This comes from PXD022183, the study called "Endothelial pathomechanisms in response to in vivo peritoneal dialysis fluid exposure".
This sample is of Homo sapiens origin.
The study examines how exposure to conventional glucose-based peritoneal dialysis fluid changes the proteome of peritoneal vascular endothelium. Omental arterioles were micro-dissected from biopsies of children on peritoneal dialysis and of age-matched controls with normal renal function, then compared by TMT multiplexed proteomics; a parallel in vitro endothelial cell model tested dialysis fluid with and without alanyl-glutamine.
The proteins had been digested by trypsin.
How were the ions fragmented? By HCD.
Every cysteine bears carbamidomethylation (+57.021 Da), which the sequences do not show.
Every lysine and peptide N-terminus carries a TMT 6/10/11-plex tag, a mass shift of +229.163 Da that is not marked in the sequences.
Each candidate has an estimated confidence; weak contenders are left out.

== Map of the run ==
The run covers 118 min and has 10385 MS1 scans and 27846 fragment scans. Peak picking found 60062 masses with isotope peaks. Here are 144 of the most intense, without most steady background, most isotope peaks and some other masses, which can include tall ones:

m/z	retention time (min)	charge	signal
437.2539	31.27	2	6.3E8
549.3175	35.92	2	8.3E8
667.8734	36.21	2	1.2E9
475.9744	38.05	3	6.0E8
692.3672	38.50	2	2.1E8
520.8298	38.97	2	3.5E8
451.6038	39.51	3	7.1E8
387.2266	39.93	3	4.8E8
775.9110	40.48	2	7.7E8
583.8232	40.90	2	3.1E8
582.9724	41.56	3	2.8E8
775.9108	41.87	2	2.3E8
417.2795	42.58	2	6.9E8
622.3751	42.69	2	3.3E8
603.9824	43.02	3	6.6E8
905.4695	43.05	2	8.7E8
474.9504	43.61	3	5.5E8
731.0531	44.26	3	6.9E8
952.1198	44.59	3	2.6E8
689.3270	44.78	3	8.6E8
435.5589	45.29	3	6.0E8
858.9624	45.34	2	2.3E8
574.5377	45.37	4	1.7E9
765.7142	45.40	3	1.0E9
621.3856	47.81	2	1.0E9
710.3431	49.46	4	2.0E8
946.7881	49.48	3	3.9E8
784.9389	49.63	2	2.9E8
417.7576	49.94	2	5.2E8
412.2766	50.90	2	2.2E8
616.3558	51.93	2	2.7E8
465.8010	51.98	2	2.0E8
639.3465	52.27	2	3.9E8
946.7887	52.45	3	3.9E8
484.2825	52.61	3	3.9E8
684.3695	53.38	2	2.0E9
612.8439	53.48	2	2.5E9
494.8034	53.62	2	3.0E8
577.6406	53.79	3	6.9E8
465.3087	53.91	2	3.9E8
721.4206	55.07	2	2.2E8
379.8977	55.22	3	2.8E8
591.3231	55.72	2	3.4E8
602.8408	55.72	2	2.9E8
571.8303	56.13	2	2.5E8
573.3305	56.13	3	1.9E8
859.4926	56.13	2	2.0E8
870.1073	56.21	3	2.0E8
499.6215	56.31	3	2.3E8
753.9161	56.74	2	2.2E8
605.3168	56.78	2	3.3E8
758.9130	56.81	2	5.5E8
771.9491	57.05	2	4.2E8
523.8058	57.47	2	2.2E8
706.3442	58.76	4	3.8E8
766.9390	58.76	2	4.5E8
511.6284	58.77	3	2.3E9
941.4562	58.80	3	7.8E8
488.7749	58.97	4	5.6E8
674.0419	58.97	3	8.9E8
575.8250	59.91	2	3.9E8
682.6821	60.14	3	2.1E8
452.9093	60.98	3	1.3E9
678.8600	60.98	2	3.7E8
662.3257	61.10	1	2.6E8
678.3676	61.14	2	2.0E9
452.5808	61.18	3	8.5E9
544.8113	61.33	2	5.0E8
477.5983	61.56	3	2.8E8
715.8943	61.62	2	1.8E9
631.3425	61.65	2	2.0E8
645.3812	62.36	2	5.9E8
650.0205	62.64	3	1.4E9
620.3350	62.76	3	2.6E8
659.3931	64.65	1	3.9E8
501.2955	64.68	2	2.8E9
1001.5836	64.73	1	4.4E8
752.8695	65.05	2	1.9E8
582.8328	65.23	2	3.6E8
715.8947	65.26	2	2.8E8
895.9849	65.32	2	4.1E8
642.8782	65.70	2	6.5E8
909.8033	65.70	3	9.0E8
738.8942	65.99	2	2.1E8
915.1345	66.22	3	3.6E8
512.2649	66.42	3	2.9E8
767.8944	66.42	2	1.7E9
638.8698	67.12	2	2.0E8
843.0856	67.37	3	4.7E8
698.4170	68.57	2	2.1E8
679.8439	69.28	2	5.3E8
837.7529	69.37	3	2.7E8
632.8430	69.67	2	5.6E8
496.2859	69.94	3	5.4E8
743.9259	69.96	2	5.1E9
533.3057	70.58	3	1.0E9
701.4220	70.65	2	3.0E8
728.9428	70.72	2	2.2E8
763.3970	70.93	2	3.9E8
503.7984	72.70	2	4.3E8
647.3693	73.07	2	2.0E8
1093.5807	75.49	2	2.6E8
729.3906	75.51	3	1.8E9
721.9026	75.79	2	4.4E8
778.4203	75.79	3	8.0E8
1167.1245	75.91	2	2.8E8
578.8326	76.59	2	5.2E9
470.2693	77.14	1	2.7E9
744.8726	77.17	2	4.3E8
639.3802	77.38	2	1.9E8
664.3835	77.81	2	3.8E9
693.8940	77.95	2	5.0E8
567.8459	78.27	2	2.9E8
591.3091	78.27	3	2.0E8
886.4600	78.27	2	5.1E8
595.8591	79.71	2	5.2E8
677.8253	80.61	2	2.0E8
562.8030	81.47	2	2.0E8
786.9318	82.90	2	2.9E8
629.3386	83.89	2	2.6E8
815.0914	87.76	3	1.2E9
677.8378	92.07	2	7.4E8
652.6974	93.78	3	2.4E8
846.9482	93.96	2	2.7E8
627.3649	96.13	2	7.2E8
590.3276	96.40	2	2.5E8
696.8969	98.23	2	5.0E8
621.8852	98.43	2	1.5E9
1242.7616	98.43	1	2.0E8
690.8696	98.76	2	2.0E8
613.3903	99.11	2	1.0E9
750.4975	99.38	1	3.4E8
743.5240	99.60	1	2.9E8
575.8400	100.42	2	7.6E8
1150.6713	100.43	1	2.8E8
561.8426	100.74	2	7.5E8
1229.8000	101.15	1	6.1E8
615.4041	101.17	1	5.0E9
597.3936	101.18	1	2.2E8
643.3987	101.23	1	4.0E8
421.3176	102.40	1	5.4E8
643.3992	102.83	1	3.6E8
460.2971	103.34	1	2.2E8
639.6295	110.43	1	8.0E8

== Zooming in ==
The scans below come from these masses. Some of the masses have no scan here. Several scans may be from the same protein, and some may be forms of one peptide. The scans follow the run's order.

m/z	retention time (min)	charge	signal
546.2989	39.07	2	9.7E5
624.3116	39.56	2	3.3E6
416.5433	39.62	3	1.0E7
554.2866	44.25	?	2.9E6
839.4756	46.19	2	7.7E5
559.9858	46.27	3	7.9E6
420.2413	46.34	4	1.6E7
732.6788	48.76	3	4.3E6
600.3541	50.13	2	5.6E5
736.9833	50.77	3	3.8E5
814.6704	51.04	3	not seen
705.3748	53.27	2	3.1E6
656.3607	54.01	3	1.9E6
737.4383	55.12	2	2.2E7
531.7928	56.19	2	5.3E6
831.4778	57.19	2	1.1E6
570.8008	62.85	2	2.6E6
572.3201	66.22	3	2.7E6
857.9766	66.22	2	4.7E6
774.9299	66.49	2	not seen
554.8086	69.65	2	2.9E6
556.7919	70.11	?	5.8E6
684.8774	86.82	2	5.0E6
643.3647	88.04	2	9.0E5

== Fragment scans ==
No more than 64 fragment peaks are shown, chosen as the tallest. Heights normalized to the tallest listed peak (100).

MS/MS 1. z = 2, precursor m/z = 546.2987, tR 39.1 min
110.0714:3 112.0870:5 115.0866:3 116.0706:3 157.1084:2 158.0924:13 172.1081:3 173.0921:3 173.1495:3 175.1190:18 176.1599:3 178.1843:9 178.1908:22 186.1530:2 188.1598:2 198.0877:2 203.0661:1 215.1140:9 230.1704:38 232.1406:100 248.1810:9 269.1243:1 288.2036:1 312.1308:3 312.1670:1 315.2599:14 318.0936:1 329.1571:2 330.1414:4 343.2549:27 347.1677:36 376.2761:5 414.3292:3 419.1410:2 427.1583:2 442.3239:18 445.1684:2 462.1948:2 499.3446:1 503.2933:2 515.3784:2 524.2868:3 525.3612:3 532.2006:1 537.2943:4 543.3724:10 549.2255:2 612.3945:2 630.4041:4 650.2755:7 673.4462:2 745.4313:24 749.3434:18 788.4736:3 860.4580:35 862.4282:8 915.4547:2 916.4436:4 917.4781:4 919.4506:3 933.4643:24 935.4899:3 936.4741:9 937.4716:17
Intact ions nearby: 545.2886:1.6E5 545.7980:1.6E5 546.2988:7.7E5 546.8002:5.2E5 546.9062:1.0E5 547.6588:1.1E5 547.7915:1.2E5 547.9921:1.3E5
Fragment matches:
112.0870 Imm-R-NH3
157.1084 y1-H2O
158.0924 y1-NH3
175.1190 y1
203.0661 int(SD)
215.1140 y2-NH3
230.1704 whole tag
232.1406 y2
315.2599 a1
318.0936 int(SDD)
329.1571 y3-H2O
330.1414 y3-NH3
343.2549 b1
347.1677 y3
414.3292 a2
419.1410 int(TSDD)
442.3239 b2
445.1684 y4-NH3
462.1948 y4
515.3784 a3
525.3612 b3-H2O
532.2006 y5-NH3
537.2943 parent-H2O(2+)
543.3724 b3
549.2255 y5
612.3945 b4-H2O
630.4041 b4
650.2755 y6
745.4313 b5
749.3434 y7
860.4580 b6
917.4781 b7
Proposed peptide: IVTSDDGR
Conf.: almost certain, 99%
Protein: 5'-nucleotidase (NT5E, P21589)

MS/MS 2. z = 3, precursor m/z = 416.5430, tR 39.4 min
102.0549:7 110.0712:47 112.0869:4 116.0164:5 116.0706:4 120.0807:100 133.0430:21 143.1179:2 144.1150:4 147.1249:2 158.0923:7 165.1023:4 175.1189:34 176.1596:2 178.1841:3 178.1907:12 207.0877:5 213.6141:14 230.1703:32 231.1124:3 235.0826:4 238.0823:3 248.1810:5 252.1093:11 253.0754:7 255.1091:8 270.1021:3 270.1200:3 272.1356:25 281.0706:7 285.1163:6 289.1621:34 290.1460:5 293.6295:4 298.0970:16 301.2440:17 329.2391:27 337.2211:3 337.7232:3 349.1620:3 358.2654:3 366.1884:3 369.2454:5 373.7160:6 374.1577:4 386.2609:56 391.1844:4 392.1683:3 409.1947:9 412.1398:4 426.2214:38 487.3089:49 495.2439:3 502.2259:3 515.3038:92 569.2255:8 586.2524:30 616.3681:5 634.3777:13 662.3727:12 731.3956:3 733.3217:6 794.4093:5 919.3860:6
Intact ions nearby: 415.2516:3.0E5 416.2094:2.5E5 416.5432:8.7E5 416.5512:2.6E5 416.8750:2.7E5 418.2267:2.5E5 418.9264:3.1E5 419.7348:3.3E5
Fragment matches:
102.0549 Imm-E
110.0712 Imm-H
112.0869 Imm-R-NH3
120.0807 Imm-F
133.0430 Imm-C(cam)
158.0923 y1-NH3
175.1189 y1
213.6141 y3(2+)
230.1703 whole tag
252.1093 int(HN)
270.1021 int(CH-CO)
272.1356 y2-NH3
285.1163 y4-NH3(2+)
289.1621 y2
293.6295 y4(2+)
298.0970 int(CH)
301.2440 a1
329.2391 b1
358.2654 a2
386.2609 b2
409.1947 y3-NH3
412.1398 int(CHN)
426.2214 y3
487.3089 a3
515.3038 b3
569.2255 y4-NH3
586.2524 y4
634.3777 a4
662.3727 b4
733.3217 y5
919.3860 y7
Proposed peptide: VGEFCHNR
Conf.: almost certain, 99%
Protein: Ubiquitin-like modifier-activating enzyme 1 (UBA1, P22314)

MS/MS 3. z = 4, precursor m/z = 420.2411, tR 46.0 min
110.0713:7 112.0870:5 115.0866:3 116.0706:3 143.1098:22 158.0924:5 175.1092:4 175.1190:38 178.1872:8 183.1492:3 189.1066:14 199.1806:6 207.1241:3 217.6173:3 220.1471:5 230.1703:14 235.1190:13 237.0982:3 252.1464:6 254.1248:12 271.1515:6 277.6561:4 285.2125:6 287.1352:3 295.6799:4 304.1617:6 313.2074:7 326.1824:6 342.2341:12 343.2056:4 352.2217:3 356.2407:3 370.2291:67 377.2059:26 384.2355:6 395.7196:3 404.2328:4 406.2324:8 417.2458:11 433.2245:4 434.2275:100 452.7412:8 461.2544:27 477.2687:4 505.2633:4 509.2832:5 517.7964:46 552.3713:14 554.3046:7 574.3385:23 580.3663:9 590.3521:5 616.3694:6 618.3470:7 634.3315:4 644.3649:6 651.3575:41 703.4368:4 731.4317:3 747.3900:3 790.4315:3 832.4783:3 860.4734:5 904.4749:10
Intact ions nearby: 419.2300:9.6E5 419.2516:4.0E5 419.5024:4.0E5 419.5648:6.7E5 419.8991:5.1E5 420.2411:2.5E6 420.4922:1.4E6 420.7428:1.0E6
Fragment matches:
110.0713 Imm-H
112.0870 Imm-R-NH3
158.0924 y1-NH3
175.1190 y1
207.1241 int(PH-CO)
230.1703 whole tag
235.1190 int(PH)
271.1515 int(NR)
277.6561 y4(2+)
287.1352 y2-NH3
304.1617 y2
326.1824 y5(2+)
370.2291 b2-CH4SO
377.2059 b1
384.2355 int(INR)
395.7196 y6-NH3(2+)
404.2328 y6(2+)
406.2324 a2
417.2458 y3
434.2275 b2
452.7412 y7-NH3(2+)
461.2544 y7(2+)
505.2633 int(NRPH)
509.2832 y8-NH3(2+)
517.7964 y8(2+)
554.3046 y4
574.3385 y9(2+)
580.3663 b4-CH4SO
616.3694 a4
634.3315 y5-NH3
644.3649 b4
651.3575 y5
790.4315 y6-NH3
904.4749 y7-NH3
Proposed peptide: M[Oxidation]GPLINRPHLER
Conf.: almost certain, 99%
Protein: 4-trimethylaminobutyraldehyde dehydrogenase (ALDH9A1, P49189)

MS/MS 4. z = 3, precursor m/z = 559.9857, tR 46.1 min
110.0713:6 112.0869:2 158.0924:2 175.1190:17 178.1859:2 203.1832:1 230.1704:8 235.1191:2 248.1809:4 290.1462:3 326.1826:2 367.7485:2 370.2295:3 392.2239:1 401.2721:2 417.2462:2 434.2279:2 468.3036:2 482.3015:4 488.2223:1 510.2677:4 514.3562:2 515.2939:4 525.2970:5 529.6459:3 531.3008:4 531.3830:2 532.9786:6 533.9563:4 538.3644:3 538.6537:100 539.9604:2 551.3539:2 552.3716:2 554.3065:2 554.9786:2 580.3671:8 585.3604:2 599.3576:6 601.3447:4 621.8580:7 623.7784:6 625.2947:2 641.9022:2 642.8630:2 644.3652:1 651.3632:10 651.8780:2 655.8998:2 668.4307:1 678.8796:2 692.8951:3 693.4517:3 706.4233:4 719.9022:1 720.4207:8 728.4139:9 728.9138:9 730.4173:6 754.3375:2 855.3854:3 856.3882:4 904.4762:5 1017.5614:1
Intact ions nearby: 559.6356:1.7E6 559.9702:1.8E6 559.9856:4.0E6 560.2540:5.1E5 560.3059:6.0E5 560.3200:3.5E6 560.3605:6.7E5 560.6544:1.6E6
Same neutral mass as scan 3, at another charge and at about the same time. Shared peaks include that scan's b2, b4, y1, y3, y4, y5 and y5(2+).
Fragment matches:
110.0713 Imm-H
112.0869 Imm-R-NH3
158.0924 y1-NH3
175.1190 y1
230.1704 whole tag
326.1826 y5(2+)
370.2295 b2-CH4SO
417.2462 y3
434.2279 b2
538.6537 parent-CH4SO(3+)
554.3065 y4
580.3671 b4-CH4SO
642.8630 y11-NH3(2+)
644.3652 b4
651.3632 y5
693.4517 b5-CH4SO
904.4762 y7-NH3
1017.5614 y8-NH3
Proposed peptide: M[Oxidation]GPLINRPHLER
Conf.: almost certain, 99%
Protein: 4-trimethylaminobutyraldehyde dehydrogenase (ALDH9A1, P49189)

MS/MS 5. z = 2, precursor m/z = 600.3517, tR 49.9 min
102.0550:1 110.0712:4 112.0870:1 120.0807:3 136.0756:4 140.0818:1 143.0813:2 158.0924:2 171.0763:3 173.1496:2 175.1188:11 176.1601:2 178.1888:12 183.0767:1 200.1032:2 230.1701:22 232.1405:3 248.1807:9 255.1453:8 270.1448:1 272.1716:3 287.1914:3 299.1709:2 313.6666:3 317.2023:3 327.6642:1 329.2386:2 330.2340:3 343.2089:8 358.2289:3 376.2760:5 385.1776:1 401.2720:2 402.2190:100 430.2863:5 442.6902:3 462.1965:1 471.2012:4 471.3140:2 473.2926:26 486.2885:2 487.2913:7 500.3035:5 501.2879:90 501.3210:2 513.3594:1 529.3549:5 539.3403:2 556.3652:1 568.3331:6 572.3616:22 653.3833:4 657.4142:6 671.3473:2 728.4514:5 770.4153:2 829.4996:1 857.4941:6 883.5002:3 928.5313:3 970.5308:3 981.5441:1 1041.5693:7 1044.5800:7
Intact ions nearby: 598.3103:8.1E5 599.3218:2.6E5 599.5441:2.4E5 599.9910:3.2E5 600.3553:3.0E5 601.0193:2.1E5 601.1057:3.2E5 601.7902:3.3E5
Fragment matches:
102.0550 Imm-E
112.0870 Imm-R-NH3
158.0924 y1-NH3
175.1188 y1
230.1701 whole tag
255.1453 y2-NH3
272.1716 y2
317.2023 b1
327.6642 y6-NH3(2+)
343.2089 y3
430.2863 b2
529.3549 b3
657.4142 b4
671.3473 y6
728.4514 b5
770.4153 y7
829.4996 a6
857.4941 b6
883.5002 y8
928.5313 b7
Proposed peptide: SLVQAEAPR
Conf.: almost certain, 99%
Protein: Mitochondrial import inner membrane translocase subunit Tim29 (TIMM29, Q9BSF4)

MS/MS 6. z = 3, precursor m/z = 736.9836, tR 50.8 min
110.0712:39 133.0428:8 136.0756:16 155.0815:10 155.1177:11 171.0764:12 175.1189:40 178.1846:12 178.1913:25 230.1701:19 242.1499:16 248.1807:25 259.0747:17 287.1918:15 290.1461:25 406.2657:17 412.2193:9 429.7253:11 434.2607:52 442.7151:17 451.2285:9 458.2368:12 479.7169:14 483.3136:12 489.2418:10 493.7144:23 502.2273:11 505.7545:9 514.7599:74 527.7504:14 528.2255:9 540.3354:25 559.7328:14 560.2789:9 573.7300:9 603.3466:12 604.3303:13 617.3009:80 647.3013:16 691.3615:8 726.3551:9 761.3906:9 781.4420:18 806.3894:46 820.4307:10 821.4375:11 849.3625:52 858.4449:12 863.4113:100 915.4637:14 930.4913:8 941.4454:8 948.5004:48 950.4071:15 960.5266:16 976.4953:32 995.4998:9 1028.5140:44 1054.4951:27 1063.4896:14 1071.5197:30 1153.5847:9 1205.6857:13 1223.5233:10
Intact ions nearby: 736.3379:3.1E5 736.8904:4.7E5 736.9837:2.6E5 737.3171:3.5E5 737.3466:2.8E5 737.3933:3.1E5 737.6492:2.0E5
Fragment matches:
110.0712 Imm-H
133.0428 Imm-C(cam)
175.1189 y1
230.1701 whole tag
290.1461 y2
493.7144 b6(2+)
573.7300 b7(2+)
647.3013 y5
849.3625 b5
950.4071 y8
1063.4896 y9
1223.5233 y10
Proposed peptide: CSQEDHCLTSDLEDDR
Conf.: highly likely, 90%
Protein: LIM and cysteine-rich domains protein 1 (LMCD1, Q9NZU5)

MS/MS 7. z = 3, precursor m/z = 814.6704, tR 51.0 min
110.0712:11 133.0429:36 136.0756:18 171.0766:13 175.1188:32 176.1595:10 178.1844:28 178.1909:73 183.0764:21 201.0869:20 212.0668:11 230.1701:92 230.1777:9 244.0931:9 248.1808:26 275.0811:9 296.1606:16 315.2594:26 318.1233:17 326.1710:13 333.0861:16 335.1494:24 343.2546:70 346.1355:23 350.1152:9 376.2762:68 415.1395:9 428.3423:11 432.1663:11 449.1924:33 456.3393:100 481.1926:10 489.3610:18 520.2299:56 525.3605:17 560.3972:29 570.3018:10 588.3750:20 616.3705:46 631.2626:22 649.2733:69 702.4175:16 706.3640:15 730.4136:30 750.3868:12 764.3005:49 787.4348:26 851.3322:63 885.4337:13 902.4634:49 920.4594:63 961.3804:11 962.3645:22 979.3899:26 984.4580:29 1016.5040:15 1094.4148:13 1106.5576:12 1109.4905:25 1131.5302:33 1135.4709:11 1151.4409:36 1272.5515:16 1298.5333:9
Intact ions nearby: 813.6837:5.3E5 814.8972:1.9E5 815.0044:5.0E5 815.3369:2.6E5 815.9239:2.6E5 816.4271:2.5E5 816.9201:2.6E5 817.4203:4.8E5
Fragment matches:
133.0429 Imm-C(cam)
175.1188 y1
183.0764 int(EA-H2O)
201.0869 int(EA)
230.1701 whole tag
244.0931 int(DQ)
275.0811 int(CN)
315.2594 a1
318.1233 y2-NH3
333.0861 int(DCG)
335.1494 y2
343.2546 b1
428.3423 a2
432.1663 y3-NH3
449.1924 y3
456.3393 b2
481.1926 y8-H2O(2+)
520.2299 y4
588.3750 a3
616.3705 b3
631.2626 y5-H2O
649.2733 y5
702.4175 a4
730.4136 b4
764.3005 y6
787.4348 b5
851.3322 y7
885.4337 b6-NH3
902.4634 b6
961.3804 y8-H2O
962.3645 y8-NH3
979.3899 y8
1016.5040 b7
1094.4148 y9
1131.5302 b8
1151.4409 y10
Proposed peptide: LLCNGDNDCGDQSDEANCR
Conf.: almost certain, 99%
Protein: Complement component C8 beta chain (C8B, P07358)

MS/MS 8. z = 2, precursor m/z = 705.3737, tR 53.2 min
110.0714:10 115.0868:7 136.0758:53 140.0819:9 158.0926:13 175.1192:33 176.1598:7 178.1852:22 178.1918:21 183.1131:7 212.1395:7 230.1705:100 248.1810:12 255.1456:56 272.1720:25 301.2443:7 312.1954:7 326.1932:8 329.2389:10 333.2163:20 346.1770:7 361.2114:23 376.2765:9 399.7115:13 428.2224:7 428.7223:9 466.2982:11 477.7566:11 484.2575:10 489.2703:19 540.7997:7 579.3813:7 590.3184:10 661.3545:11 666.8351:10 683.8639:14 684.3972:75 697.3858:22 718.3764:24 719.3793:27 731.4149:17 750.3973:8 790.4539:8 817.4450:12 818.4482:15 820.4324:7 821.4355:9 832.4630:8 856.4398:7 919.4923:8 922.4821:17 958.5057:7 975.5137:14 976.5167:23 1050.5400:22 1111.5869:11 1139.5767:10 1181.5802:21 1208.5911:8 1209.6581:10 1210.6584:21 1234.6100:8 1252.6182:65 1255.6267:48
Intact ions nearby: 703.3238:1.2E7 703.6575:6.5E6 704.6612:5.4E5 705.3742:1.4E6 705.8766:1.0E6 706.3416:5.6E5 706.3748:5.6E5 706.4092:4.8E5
Fragment matches:
136.0758 Imm-Y
158.0926 y1-NH3
175.1192 y1
230.1705 whole tag
255.1456 y2-NH3
272.1720 y2
333.2163 a1
361.2114 b1
489.2703 b2
590.3184 b3
661.3545 b4
718.3764 b5
817.4450 b6
820.4324 y8
975.5137 b8
Proposed peptide: MQTAGVTGYPR
Conf.: almost certain, 99%
Protein: Mitochondrial coenzyme A transporter SLC25A42 (SLC25A42, Q86VD7)

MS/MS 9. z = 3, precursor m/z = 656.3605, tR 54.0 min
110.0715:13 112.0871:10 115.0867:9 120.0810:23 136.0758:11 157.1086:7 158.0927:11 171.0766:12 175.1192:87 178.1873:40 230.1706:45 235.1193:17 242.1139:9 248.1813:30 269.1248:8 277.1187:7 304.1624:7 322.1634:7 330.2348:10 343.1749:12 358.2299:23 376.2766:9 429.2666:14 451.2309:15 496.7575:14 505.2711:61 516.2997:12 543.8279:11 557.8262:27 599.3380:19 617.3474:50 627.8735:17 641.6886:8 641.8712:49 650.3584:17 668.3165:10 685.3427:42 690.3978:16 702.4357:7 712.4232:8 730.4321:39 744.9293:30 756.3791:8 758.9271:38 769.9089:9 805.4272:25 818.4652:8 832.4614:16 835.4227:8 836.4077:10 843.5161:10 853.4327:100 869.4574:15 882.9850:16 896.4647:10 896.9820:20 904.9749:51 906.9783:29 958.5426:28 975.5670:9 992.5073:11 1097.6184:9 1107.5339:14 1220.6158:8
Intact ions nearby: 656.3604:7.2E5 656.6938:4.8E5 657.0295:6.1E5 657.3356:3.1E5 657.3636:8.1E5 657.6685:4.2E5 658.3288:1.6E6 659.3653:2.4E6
Fragment matches:
110.0715 Imm-H
112.0871 Imm-R-NH3
120.0810 Imm-F
157.1086 y1-H2O
158.0927 y1-NH3
175.1192 y1
230.1706 whole tag
235.1193 int(PH)
277.1187 int(FE)
304.1624 y2
330.2348 a1
343.1749 y5(2+)
358.2299 b1
429.2666 b2
451.2309 y3
496.7575 y8-NH3(2+)
505.2711 y8(2+)
516.2997 b3
557.8262 b8(2+)
599.3380 b4-H2O
617.3474 b4
641.8712 b10(2+)
650.3584 parent-H2O(3+)
668.3165 y5-NH3
685.3427 y5
690.3978 b11(2+)
702.4357 a5
712.4232 b5-H2O
730.4321 b5
756.3791 y6
758.9271 b12(2+)
769.9089 y13(2+)
805.4272 y14(2+)
832.4614 b13(2+)
835.4227 y7-H2O
836.4077 y7-NH3
843.5161 b6
853.4327 y7
896.9820 b14(2+)
958.5426 b7
992.5073 y8-NH3
1097.6184 b8-NH3
1107.5339 y9-NH3
1220.6158 y10-NH3
Proposed peptide: QASTLIDRPAPHFER
Conf.: almost certain, 99%
Protein: Band 4.1-like protein 2 (EPB41L2, O43491)

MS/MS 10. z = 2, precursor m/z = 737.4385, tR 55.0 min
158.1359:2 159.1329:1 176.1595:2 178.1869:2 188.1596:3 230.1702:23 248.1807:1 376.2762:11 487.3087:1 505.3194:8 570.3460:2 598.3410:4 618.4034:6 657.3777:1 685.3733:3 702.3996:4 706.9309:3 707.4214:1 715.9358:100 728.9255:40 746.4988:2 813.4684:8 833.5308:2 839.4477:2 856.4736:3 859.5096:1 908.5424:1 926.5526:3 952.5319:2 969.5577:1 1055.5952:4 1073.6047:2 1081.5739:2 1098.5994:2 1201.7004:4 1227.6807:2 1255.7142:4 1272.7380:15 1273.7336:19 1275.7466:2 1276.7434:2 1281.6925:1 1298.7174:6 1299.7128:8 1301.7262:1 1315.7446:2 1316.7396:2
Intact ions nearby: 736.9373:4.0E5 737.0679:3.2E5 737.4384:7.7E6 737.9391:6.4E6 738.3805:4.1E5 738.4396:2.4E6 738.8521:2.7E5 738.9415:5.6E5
Fragment matches: no assignments
Proposed peptide: unidentified

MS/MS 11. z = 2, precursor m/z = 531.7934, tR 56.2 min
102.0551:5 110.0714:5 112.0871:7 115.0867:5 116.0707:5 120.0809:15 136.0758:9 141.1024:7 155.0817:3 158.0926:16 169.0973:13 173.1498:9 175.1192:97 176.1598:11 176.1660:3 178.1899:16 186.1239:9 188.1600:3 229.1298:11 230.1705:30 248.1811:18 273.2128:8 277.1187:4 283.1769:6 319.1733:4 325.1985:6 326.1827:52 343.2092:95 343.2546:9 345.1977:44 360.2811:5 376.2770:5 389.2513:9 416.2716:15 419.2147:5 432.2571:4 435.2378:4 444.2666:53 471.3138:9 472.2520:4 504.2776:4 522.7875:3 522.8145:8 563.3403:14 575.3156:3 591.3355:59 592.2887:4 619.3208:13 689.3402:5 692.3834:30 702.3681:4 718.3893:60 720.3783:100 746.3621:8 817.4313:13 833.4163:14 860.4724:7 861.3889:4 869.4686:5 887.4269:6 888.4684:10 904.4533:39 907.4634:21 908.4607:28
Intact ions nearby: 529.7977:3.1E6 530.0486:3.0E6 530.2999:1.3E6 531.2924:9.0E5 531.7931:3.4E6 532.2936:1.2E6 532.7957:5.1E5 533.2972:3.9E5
Fragment matches:
102.0551 Imm-E
112.0871 Imm-R-NH3
120.0809 Imm-F
141.1024 int(PA-CO)
158.0926 y1-NH3
169.0973 int(PA)
175.1192 y1
229.1298 y2-NH3
230.1705 whole tag
277.1187 int(FE)
325.1985 y3-H2O
326.1827 y3-NH3
343.2092 y3
345.1977 b1
416.2716 a2
444.2666 b2
472.2520 y4
522.7875 parent-H2O(2+)
563.3403 a3
591.3355 b3
619.3208 y5
692.3834 a4
702.3681 b4-H2O
718.3893 y6
720.3783 b4
817.4313 b5
860.4724 a6
888.4684 b6
Proposed peptide: DVFEPAR
Conf.: almost certain, 99%
Protein: ADP-ribosylhydrolase ARH3 (ADPRS, Q9NX46)

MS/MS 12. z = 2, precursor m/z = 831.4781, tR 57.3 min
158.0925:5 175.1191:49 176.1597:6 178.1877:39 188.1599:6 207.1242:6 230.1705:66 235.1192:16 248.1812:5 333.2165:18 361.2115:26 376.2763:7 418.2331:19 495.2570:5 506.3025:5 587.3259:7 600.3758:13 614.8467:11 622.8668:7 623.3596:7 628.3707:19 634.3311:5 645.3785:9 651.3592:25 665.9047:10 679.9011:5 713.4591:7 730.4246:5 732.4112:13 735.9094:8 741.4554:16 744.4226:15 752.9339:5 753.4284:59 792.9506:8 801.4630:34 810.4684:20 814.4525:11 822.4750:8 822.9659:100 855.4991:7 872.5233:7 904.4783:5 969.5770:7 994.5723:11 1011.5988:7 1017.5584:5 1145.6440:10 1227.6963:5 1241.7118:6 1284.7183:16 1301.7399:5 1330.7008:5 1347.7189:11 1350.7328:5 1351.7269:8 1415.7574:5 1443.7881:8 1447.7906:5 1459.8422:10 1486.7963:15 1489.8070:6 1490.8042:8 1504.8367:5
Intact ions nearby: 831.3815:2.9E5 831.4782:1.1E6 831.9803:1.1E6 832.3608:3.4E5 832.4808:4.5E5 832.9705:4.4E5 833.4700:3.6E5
Against scan 4, the neutral mass is about 15.99 Da lighter. The peaks in common include scan 4's y1 and y5. Shifted by that mass: scan 4's b2 to 418.2331, b4 to 628.3707.
Fragment matches:
158.0925 y1-NH3
175.1191 y1
207.1242 int(PH-CO)
230.1705 whole tag
235.1192 int(PH)
333.2165 a1
361.2115 b1
418.2331 b2
506.3025 b7(2+)
600.3758 a4
614.8467 b9-NH3(2+)
622.8668 y10(2+)
623.3596 b9(2+)
628.3707 b4
634.3311 y5-NH3
651.3592 y5
679.9011 b10(2+)
713.4591 a5
735.9094 b11-NH3(2+)
741.4554 b5
744.4226 b11(2+)
822.4750 parent-H2O(2+)
822.9659 parent-NH3(2+)
855.4991 b6
904.4783 y7-NH3
994.5723 b7-NH3
1011.5988 b7
1017.5584 y8-NH3
1227.6963 b9-H2O
1284.7183 y11-NH3
1301.7399 y11
Proposed peptide: MGPLINRPHLER
Conf.: almost certain, 99%
Protein: 4-trimethylaminobutyraldehyde dehydrogenase (ALDH9A1, P49189)

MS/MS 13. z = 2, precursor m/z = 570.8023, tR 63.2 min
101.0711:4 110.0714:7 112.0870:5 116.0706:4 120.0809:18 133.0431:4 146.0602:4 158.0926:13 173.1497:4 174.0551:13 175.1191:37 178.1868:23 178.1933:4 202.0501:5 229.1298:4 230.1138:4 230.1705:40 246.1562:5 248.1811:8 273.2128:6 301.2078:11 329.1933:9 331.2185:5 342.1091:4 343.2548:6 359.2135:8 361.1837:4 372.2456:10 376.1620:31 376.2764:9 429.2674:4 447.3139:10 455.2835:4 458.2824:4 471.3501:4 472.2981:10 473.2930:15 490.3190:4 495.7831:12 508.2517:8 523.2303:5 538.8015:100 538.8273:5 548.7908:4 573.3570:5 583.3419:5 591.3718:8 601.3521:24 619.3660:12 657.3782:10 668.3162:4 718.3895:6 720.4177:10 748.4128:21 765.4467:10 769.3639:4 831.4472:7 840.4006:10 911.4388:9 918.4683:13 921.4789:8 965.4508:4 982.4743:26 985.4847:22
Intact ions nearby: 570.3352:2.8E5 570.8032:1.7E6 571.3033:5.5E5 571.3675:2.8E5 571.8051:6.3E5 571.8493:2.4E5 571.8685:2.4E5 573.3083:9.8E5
Fragment matches:
101.0711 Imm-Q
112.0870 Imm-R-NH3
120.0809 Imm-F
158.0926 y1-NH3
175.1191 y1
230.1705 whole tag
273.2128 a1
301.2078 b1
372.2456 b2
376.1620 y2-NH3
455.2835 b3-H2O
473.2930 b3
523.2303 y3-NH3
573.3570 a4
583.3419 b4-H2O
601.3521 b4
668.3162 y4
748.4128 b5
769.3639 y5
840.4006 y6
Proposed peptide: AATQFW[Dioxidation]R
Conf.: highly likely, 90%
Protein: Protein disulfide-isomerase A4 (PDIA4, P13667)

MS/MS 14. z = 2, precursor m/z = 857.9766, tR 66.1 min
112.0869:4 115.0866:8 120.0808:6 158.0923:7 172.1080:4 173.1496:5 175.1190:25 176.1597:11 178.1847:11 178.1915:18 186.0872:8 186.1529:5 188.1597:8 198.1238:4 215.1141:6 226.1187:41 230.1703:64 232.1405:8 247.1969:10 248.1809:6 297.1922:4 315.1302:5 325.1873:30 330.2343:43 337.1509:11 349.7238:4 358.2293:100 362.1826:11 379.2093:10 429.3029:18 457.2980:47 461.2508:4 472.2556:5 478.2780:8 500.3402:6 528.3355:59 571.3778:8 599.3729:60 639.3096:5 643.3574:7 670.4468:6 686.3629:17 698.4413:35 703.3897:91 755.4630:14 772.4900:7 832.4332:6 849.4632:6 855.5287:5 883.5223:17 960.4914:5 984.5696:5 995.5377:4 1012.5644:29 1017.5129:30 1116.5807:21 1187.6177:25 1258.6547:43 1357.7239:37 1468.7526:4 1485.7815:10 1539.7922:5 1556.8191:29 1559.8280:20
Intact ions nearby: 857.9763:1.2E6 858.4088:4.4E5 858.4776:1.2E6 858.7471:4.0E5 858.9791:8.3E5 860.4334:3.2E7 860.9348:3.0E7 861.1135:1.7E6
Fragment matches:
112.0869 Imm-R-NH3
120.0808 Imm-F
158.0923 y1-NH3
175.1190 y1
186.0872 int(GQ)
198.1238 int(PQ-CO)
215.1141 y2-NH3
226.1187 int(PQ)
230.1703 whole tag
232.1405 y2
315.1302 int(GQE)
325.1873 int(PQV)
330.2343 a1
358.2293 b1
362.1826 y3-NH3
379.2093 y3
429.3029 a2
457.2980 b2
461.2508 y4-NH3
472.2556 int(PQVF)
478.2780 y4
500.3402 a3
528.3355 b3
571.3778 a4
599.3729 b4
670.4468 a5
686.3629 y6-NH3
698.4413 b5
703.3897 y6
755.4630 b6
832.4332 y7
849.4632 parent-NH3(2+)
855.5287 a7
883.5223 b7
960.4914 y8
984.5696 a8
995.5377 b8-NH3
1012.5644 b8
1017.5129 y9
1116.5807 y10
1187.6177 y11
1258.6547 y12
1357.7239 y13
Proposed peptide: QVAAVGQEPQVFGR
Conf.: almost certain, 99%
Protein: Antigen peptide transporter 1 (TAP1, Q03518)

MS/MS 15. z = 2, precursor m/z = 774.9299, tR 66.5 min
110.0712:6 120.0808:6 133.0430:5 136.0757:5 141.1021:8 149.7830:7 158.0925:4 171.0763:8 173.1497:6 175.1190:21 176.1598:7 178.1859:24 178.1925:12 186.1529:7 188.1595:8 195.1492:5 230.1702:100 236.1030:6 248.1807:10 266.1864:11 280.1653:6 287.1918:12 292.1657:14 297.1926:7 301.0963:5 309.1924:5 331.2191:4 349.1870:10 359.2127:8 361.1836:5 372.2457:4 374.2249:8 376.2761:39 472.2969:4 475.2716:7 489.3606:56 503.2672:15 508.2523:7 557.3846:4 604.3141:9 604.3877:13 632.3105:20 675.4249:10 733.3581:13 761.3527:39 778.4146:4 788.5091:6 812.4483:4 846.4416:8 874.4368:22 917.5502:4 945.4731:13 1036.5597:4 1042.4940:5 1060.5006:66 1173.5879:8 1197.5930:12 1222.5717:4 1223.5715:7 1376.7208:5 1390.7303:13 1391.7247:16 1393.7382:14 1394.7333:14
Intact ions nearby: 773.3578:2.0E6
Fragment matches:
230.1702 whole tag
287.1918 b1
374.2249 b2
376.2761 y1
475.2716 a3
489.3606 y2
503.2672 b3
604.3141 a4
604.3877 y3
632.3105 b4
675.4249 y4
733.3581 a5
761.3527 b5
788.5091 y5
846.4416 a6
874.4368 b6
917.5502 y6
945.4731 b7
1042.4940 b8-H2O
1060.5006 b8
1173.5879 b9
Proposed peptide: GSEEELADIK
Conf.: almost certain, 99%
Protein: DnaJ homolog subfamily C member 9 (DNAJC9, Q8WXX5)

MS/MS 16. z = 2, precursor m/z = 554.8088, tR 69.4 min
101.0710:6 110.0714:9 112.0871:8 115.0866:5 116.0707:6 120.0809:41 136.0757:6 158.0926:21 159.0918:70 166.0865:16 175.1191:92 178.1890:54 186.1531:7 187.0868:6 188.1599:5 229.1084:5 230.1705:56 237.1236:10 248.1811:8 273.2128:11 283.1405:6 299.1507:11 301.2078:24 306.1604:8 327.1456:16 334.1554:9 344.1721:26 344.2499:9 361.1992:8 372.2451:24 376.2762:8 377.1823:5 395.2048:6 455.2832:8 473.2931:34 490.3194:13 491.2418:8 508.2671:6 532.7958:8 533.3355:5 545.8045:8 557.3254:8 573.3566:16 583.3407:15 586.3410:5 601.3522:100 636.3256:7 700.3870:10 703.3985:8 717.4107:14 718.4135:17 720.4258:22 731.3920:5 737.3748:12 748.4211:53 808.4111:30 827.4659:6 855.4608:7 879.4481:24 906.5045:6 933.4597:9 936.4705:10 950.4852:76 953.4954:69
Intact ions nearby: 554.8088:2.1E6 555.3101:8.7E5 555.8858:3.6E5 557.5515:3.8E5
Against scan 13, this peptide measures about 31.99 Da lighter. Shared peaks include scan 13's b1, b2, b3, b4, b5 and y1. Moved by the same mass: scan 13's y4 to 636.3256, y5 to 737.3748, y6 to 808.4111.
Fragment matches:
101.0710 Imm-Q
112.0871 Imm-R-NH3
120.0809 Imm-F
158.0926 y1-NH3
159.0918 Imm-W
175.1191 y1
230.1705 whole tag
273.2128 a1
301.2078 b1
306.1604 int(FW-CO)
334.1554 int(FW)
344.1721 y2-NH3
344.2499 a2
361.1992 y2
372.2451 b2
377.1823 int(TQF)
455.2832 b3-H2O
473.2931 b3
491.2418 y3-NH3
508.2671 y3
545.8045 parent-H2O(2+)
573.3566 a4
583.3407 b4-H2O
601.3522 b4
636.3256 y4
720.4258 a5
731.3920 b5-NH3
737.3748 y5
748.4211 b5
808.4111 y6
Proposed peptide: AATQFWR
Conf.: almost certain, 99%
Protein: Protein disulfide-isomerase A4 (PDIA4, P13667)

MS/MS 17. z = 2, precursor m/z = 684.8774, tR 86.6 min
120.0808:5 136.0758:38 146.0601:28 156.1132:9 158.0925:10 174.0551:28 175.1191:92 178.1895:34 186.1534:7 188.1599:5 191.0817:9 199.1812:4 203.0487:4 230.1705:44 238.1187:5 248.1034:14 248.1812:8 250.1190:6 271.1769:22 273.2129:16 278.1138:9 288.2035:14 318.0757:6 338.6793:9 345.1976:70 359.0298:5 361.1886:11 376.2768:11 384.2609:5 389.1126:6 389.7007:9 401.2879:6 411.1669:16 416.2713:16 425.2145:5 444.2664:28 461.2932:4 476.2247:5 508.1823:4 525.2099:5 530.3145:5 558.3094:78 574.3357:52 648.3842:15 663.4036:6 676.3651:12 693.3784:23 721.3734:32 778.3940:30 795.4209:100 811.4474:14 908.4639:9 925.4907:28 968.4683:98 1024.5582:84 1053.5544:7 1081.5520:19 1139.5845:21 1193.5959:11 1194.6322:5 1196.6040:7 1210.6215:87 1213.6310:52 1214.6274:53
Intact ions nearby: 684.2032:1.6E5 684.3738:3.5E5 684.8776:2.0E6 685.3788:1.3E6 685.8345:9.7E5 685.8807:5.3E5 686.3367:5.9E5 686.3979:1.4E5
Fragment matches:
136.0758 Imm-Y
158.0925 y1-NH3
175.1191 y1
230.1705 whole tag
248.1034 int(GW[Trp->Kynurenin])
250.1190 int(NY-CO)
271.1769 y2-NH3
278.1138 int(NY)
288.2035 y2
345.1976 b1
361.1886 int(GW[Trp->Kynurenin]I)
384.2609 y3-NH3
401.2879 y3
411.1669 int(YGW[Trp->Kynurenin])
416.2713 a2
444.2664 b2
525.2099 int(NYGW[Trp->Kynurenin])
530.3145 a3
558.3094 b3
574.3357 y4-NH3
648.3842 y5
676.3651 parent-NH3(2+)
693.3784 a4
721.3734 b4
778.3940 b5
811.4474 y6
908.4639 y7-NH3
925.4907 y7
968.4683 b6
1024.5582 y8
1053.5544 a7
1081.5520 b7
1194.6322 b8
Proposed peptide: DVNYGW[Trp->Kynurenin]IIR
Conf.: highly likely, 90%
Protein: Cytochrome b (MT-CYB, P00156)

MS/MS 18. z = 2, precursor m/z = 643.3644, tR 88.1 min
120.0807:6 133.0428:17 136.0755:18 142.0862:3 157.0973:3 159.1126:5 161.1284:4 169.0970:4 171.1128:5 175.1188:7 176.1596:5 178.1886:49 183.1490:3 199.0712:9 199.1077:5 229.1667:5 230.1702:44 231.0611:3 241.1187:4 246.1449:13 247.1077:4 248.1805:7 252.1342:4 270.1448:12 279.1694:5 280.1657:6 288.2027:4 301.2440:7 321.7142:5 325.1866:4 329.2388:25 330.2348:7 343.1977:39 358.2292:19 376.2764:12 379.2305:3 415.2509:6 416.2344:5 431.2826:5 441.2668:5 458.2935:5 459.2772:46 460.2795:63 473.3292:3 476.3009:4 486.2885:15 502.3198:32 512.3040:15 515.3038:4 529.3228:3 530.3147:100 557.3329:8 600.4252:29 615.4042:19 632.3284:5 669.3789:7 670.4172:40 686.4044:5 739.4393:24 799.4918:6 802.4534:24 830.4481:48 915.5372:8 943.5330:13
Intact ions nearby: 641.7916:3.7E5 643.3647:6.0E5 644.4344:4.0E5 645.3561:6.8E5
Fragment matches: no assignments
Proposed peptide: none found

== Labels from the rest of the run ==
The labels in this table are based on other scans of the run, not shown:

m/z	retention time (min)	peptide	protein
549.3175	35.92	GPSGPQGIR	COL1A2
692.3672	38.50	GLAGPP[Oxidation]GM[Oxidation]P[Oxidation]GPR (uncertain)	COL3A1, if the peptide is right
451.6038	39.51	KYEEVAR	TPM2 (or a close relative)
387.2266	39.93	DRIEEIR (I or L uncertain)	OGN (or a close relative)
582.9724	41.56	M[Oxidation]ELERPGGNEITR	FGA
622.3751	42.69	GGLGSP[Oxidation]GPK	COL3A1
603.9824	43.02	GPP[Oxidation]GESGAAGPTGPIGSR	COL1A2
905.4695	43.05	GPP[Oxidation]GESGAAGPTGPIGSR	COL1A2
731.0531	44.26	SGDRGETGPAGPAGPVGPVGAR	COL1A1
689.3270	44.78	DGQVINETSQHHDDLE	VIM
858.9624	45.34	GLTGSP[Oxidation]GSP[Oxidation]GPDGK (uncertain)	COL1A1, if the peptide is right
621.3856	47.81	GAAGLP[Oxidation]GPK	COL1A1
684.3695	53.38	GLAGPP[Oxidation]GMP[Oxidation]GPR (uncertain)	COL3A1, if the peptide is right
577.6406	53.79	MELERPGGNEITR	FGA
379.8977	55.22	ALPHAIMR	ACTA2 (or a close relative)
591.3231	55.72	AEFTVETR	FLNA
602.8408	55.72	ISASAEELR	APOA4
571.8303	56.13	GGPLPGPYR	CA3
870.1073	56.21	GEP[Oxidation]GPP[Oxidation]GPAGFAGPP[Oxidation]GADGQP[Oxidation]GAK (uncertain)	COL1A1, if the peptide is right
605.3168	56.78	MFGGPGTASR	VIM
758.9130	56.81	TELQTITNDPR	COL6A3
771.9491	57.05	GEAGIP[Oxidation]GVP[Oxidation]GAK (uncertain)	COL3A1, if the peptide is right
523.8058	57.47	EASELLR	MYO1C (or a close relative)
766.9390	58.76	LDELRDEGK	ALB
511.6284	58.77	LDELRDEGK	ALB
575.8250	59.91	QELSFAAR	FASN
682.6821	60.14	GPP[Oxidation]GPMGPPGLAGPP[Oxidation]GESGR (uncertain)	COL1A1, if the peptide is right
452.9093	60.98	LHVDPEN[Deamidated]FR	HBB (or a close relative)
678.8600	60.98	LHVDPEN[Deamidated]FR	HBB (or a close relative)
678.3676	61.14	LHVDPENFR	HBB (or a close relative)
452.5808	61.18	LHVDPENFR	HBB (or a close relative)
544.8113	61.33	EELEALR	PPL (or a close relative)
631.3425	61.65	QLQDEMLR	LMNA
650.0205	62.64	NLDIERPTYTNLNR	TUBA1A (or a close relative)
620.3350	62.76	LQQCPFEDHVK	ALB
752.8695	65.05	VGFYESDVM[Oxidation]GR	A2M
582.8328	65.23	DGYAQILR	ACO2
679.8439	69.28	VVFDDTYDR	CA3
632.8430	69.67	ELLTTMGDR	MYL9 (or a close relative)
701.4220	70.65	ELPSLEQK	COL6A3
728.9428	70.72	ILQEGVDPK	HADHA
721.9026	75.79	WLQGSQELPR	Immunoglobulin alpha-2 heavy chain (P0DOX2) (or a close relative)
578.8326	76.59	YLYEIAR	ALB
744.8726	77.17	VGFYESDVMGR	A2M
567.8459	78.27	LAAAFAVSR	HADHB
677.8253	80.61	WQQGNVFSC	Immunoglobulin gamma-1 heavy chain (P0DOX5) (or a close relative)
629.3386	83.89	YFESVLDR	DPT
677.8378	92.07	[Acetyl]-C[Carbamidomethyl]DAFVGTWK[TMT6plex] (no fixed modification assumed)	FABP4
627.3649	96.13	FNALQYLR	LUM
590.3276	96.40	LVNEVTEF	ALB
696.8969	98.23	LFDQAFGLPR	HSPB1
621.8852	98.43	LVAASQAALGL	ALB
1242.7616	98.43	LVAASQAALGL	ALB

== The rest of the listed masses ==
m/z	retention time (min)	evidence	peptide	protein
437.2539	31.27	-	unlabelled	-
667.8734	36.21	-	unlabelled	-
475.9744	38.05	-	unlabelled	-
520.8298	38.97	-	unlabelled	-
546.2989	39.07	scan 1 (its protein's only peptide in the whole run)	IVTSDDGR	NT5E (rests on one peptide)
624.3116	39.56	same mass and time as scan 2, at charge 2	VGEFCHNR	UBA1
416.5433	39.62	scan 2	VGEFCHNR	UBA1
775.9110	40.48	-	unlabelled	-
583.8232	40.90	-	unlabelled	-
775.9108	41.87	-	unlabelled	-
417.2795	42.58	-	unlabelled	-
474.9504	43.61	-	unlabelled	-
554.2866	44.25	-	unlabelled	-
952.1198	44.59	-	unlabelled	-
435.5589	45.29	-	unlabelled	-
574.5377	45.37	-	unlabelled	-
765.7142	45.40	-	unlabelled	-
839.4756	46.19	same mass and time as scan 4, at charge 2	M[Oxidation]GPLINRPHLER	ALDH9A1
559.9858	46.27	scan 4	M[Oxidation]GPLINRPHLER	ALDH9A1
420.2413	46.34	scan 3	M[Oxidation]GPLINRPHLER	ALDH9A1
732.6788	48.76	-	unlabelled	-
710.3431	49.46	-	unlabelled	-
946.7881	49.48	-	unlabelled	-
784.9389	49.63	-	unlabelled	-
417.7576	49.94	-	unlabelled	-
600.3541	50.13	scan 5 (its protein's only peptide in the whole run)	SLVQAEAPR	TIMM29 (rests on one peptide)
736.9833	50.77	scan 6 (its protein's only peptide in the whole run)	CSQEDHCLTSDLEDDR	LMCD1 (rests on one peptide)
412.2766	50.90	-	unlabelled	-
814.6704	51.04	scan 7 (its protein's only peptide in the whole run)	LLCNGDNDCGDQSDEANCR	C8B (rests on one peptide)
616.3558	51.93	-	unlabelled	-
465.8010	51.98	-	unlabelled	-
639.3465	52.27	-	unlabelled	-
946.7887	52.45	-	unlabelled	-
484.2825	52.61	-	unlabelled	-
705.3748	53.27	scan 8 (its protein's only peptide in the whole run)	MQTAGVTGYPR	SLC25A42 (rests on one peptide)
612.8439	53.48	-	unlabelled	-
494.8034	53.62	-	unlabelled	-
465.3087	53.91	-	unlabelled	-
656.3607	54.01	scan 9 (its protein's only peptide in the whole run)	QASTLIDRPAPHFER	EPB41L2 (rests on one peptide)
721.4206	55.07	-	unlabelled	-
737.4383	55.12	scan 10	unlabelled	-
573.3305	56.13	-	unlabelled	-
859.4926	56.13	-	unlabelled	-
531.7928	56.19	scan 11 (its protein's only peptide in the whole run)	DVFEPAR	ADPRS (rests on one peptide)
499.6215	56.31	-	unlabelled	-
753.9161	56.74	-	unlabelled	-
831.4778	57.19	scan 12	MGPLINRPHLER	ALDH9A1
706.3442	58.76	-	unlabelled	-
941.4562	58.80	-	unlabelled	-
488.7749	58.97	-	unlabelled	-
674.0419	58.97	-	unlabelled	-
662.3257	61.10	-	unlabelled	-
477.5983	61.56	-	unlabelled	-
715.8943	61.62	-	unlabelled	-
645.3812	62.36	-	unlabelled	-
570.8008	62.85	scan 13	AATQFW[Dioxidation]R	PDIA4
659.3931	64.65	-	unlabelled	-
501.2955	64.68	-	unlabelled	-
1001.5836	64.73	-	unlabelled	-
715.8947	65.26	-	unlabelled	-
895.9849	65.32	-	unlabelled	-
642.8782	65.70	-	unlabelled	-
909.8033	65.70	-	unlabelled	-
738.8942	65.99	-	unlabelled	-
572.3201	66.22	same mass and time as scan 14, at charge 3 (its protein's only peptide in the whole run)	QVAAVGQEPQVFGR	TAP1 (rests on one peptide)
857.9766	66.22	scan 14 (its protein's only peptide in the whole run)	QVAAVGQEPQVFGR	TAP1 (rests on one peptide)
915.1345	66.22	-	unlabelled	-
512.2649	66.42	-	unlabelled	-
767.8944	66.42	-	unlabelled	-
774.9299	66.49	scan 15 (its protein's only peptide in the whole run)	GSEEELADIK	DNAJC9 (rests on one peptide)
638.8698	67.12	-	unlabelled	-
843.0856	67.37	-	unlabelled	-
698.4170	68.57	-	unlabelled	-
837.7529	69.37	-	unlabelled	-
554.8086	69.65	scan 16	AATQFWR	PDIA4
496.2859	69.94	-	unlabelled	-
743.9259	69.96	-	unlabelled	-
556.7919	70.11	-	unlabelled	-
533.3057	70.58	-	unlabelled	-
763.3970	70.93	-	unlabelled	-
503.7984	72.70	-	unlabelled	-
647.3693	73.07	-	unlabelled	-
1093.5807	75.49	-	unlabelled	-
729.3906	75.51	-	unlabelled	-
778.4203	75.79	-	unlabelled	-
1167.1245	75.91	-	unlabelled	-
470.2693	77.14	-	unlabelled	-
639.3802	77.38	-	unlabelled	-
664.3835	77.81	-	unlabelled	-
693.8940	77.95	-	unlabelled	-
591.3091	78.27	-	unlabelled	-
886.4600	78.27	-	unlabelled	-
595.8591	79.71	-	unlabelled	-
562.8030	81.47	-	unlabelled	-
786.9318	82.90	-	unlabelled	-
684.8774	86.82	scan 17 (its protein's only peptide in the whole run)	DVNYGW[Trp->Kynurenin]IIR	MT-CYB (rests on one peptide)
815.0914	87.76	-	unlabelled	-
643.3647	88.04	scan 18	unlabelled	-
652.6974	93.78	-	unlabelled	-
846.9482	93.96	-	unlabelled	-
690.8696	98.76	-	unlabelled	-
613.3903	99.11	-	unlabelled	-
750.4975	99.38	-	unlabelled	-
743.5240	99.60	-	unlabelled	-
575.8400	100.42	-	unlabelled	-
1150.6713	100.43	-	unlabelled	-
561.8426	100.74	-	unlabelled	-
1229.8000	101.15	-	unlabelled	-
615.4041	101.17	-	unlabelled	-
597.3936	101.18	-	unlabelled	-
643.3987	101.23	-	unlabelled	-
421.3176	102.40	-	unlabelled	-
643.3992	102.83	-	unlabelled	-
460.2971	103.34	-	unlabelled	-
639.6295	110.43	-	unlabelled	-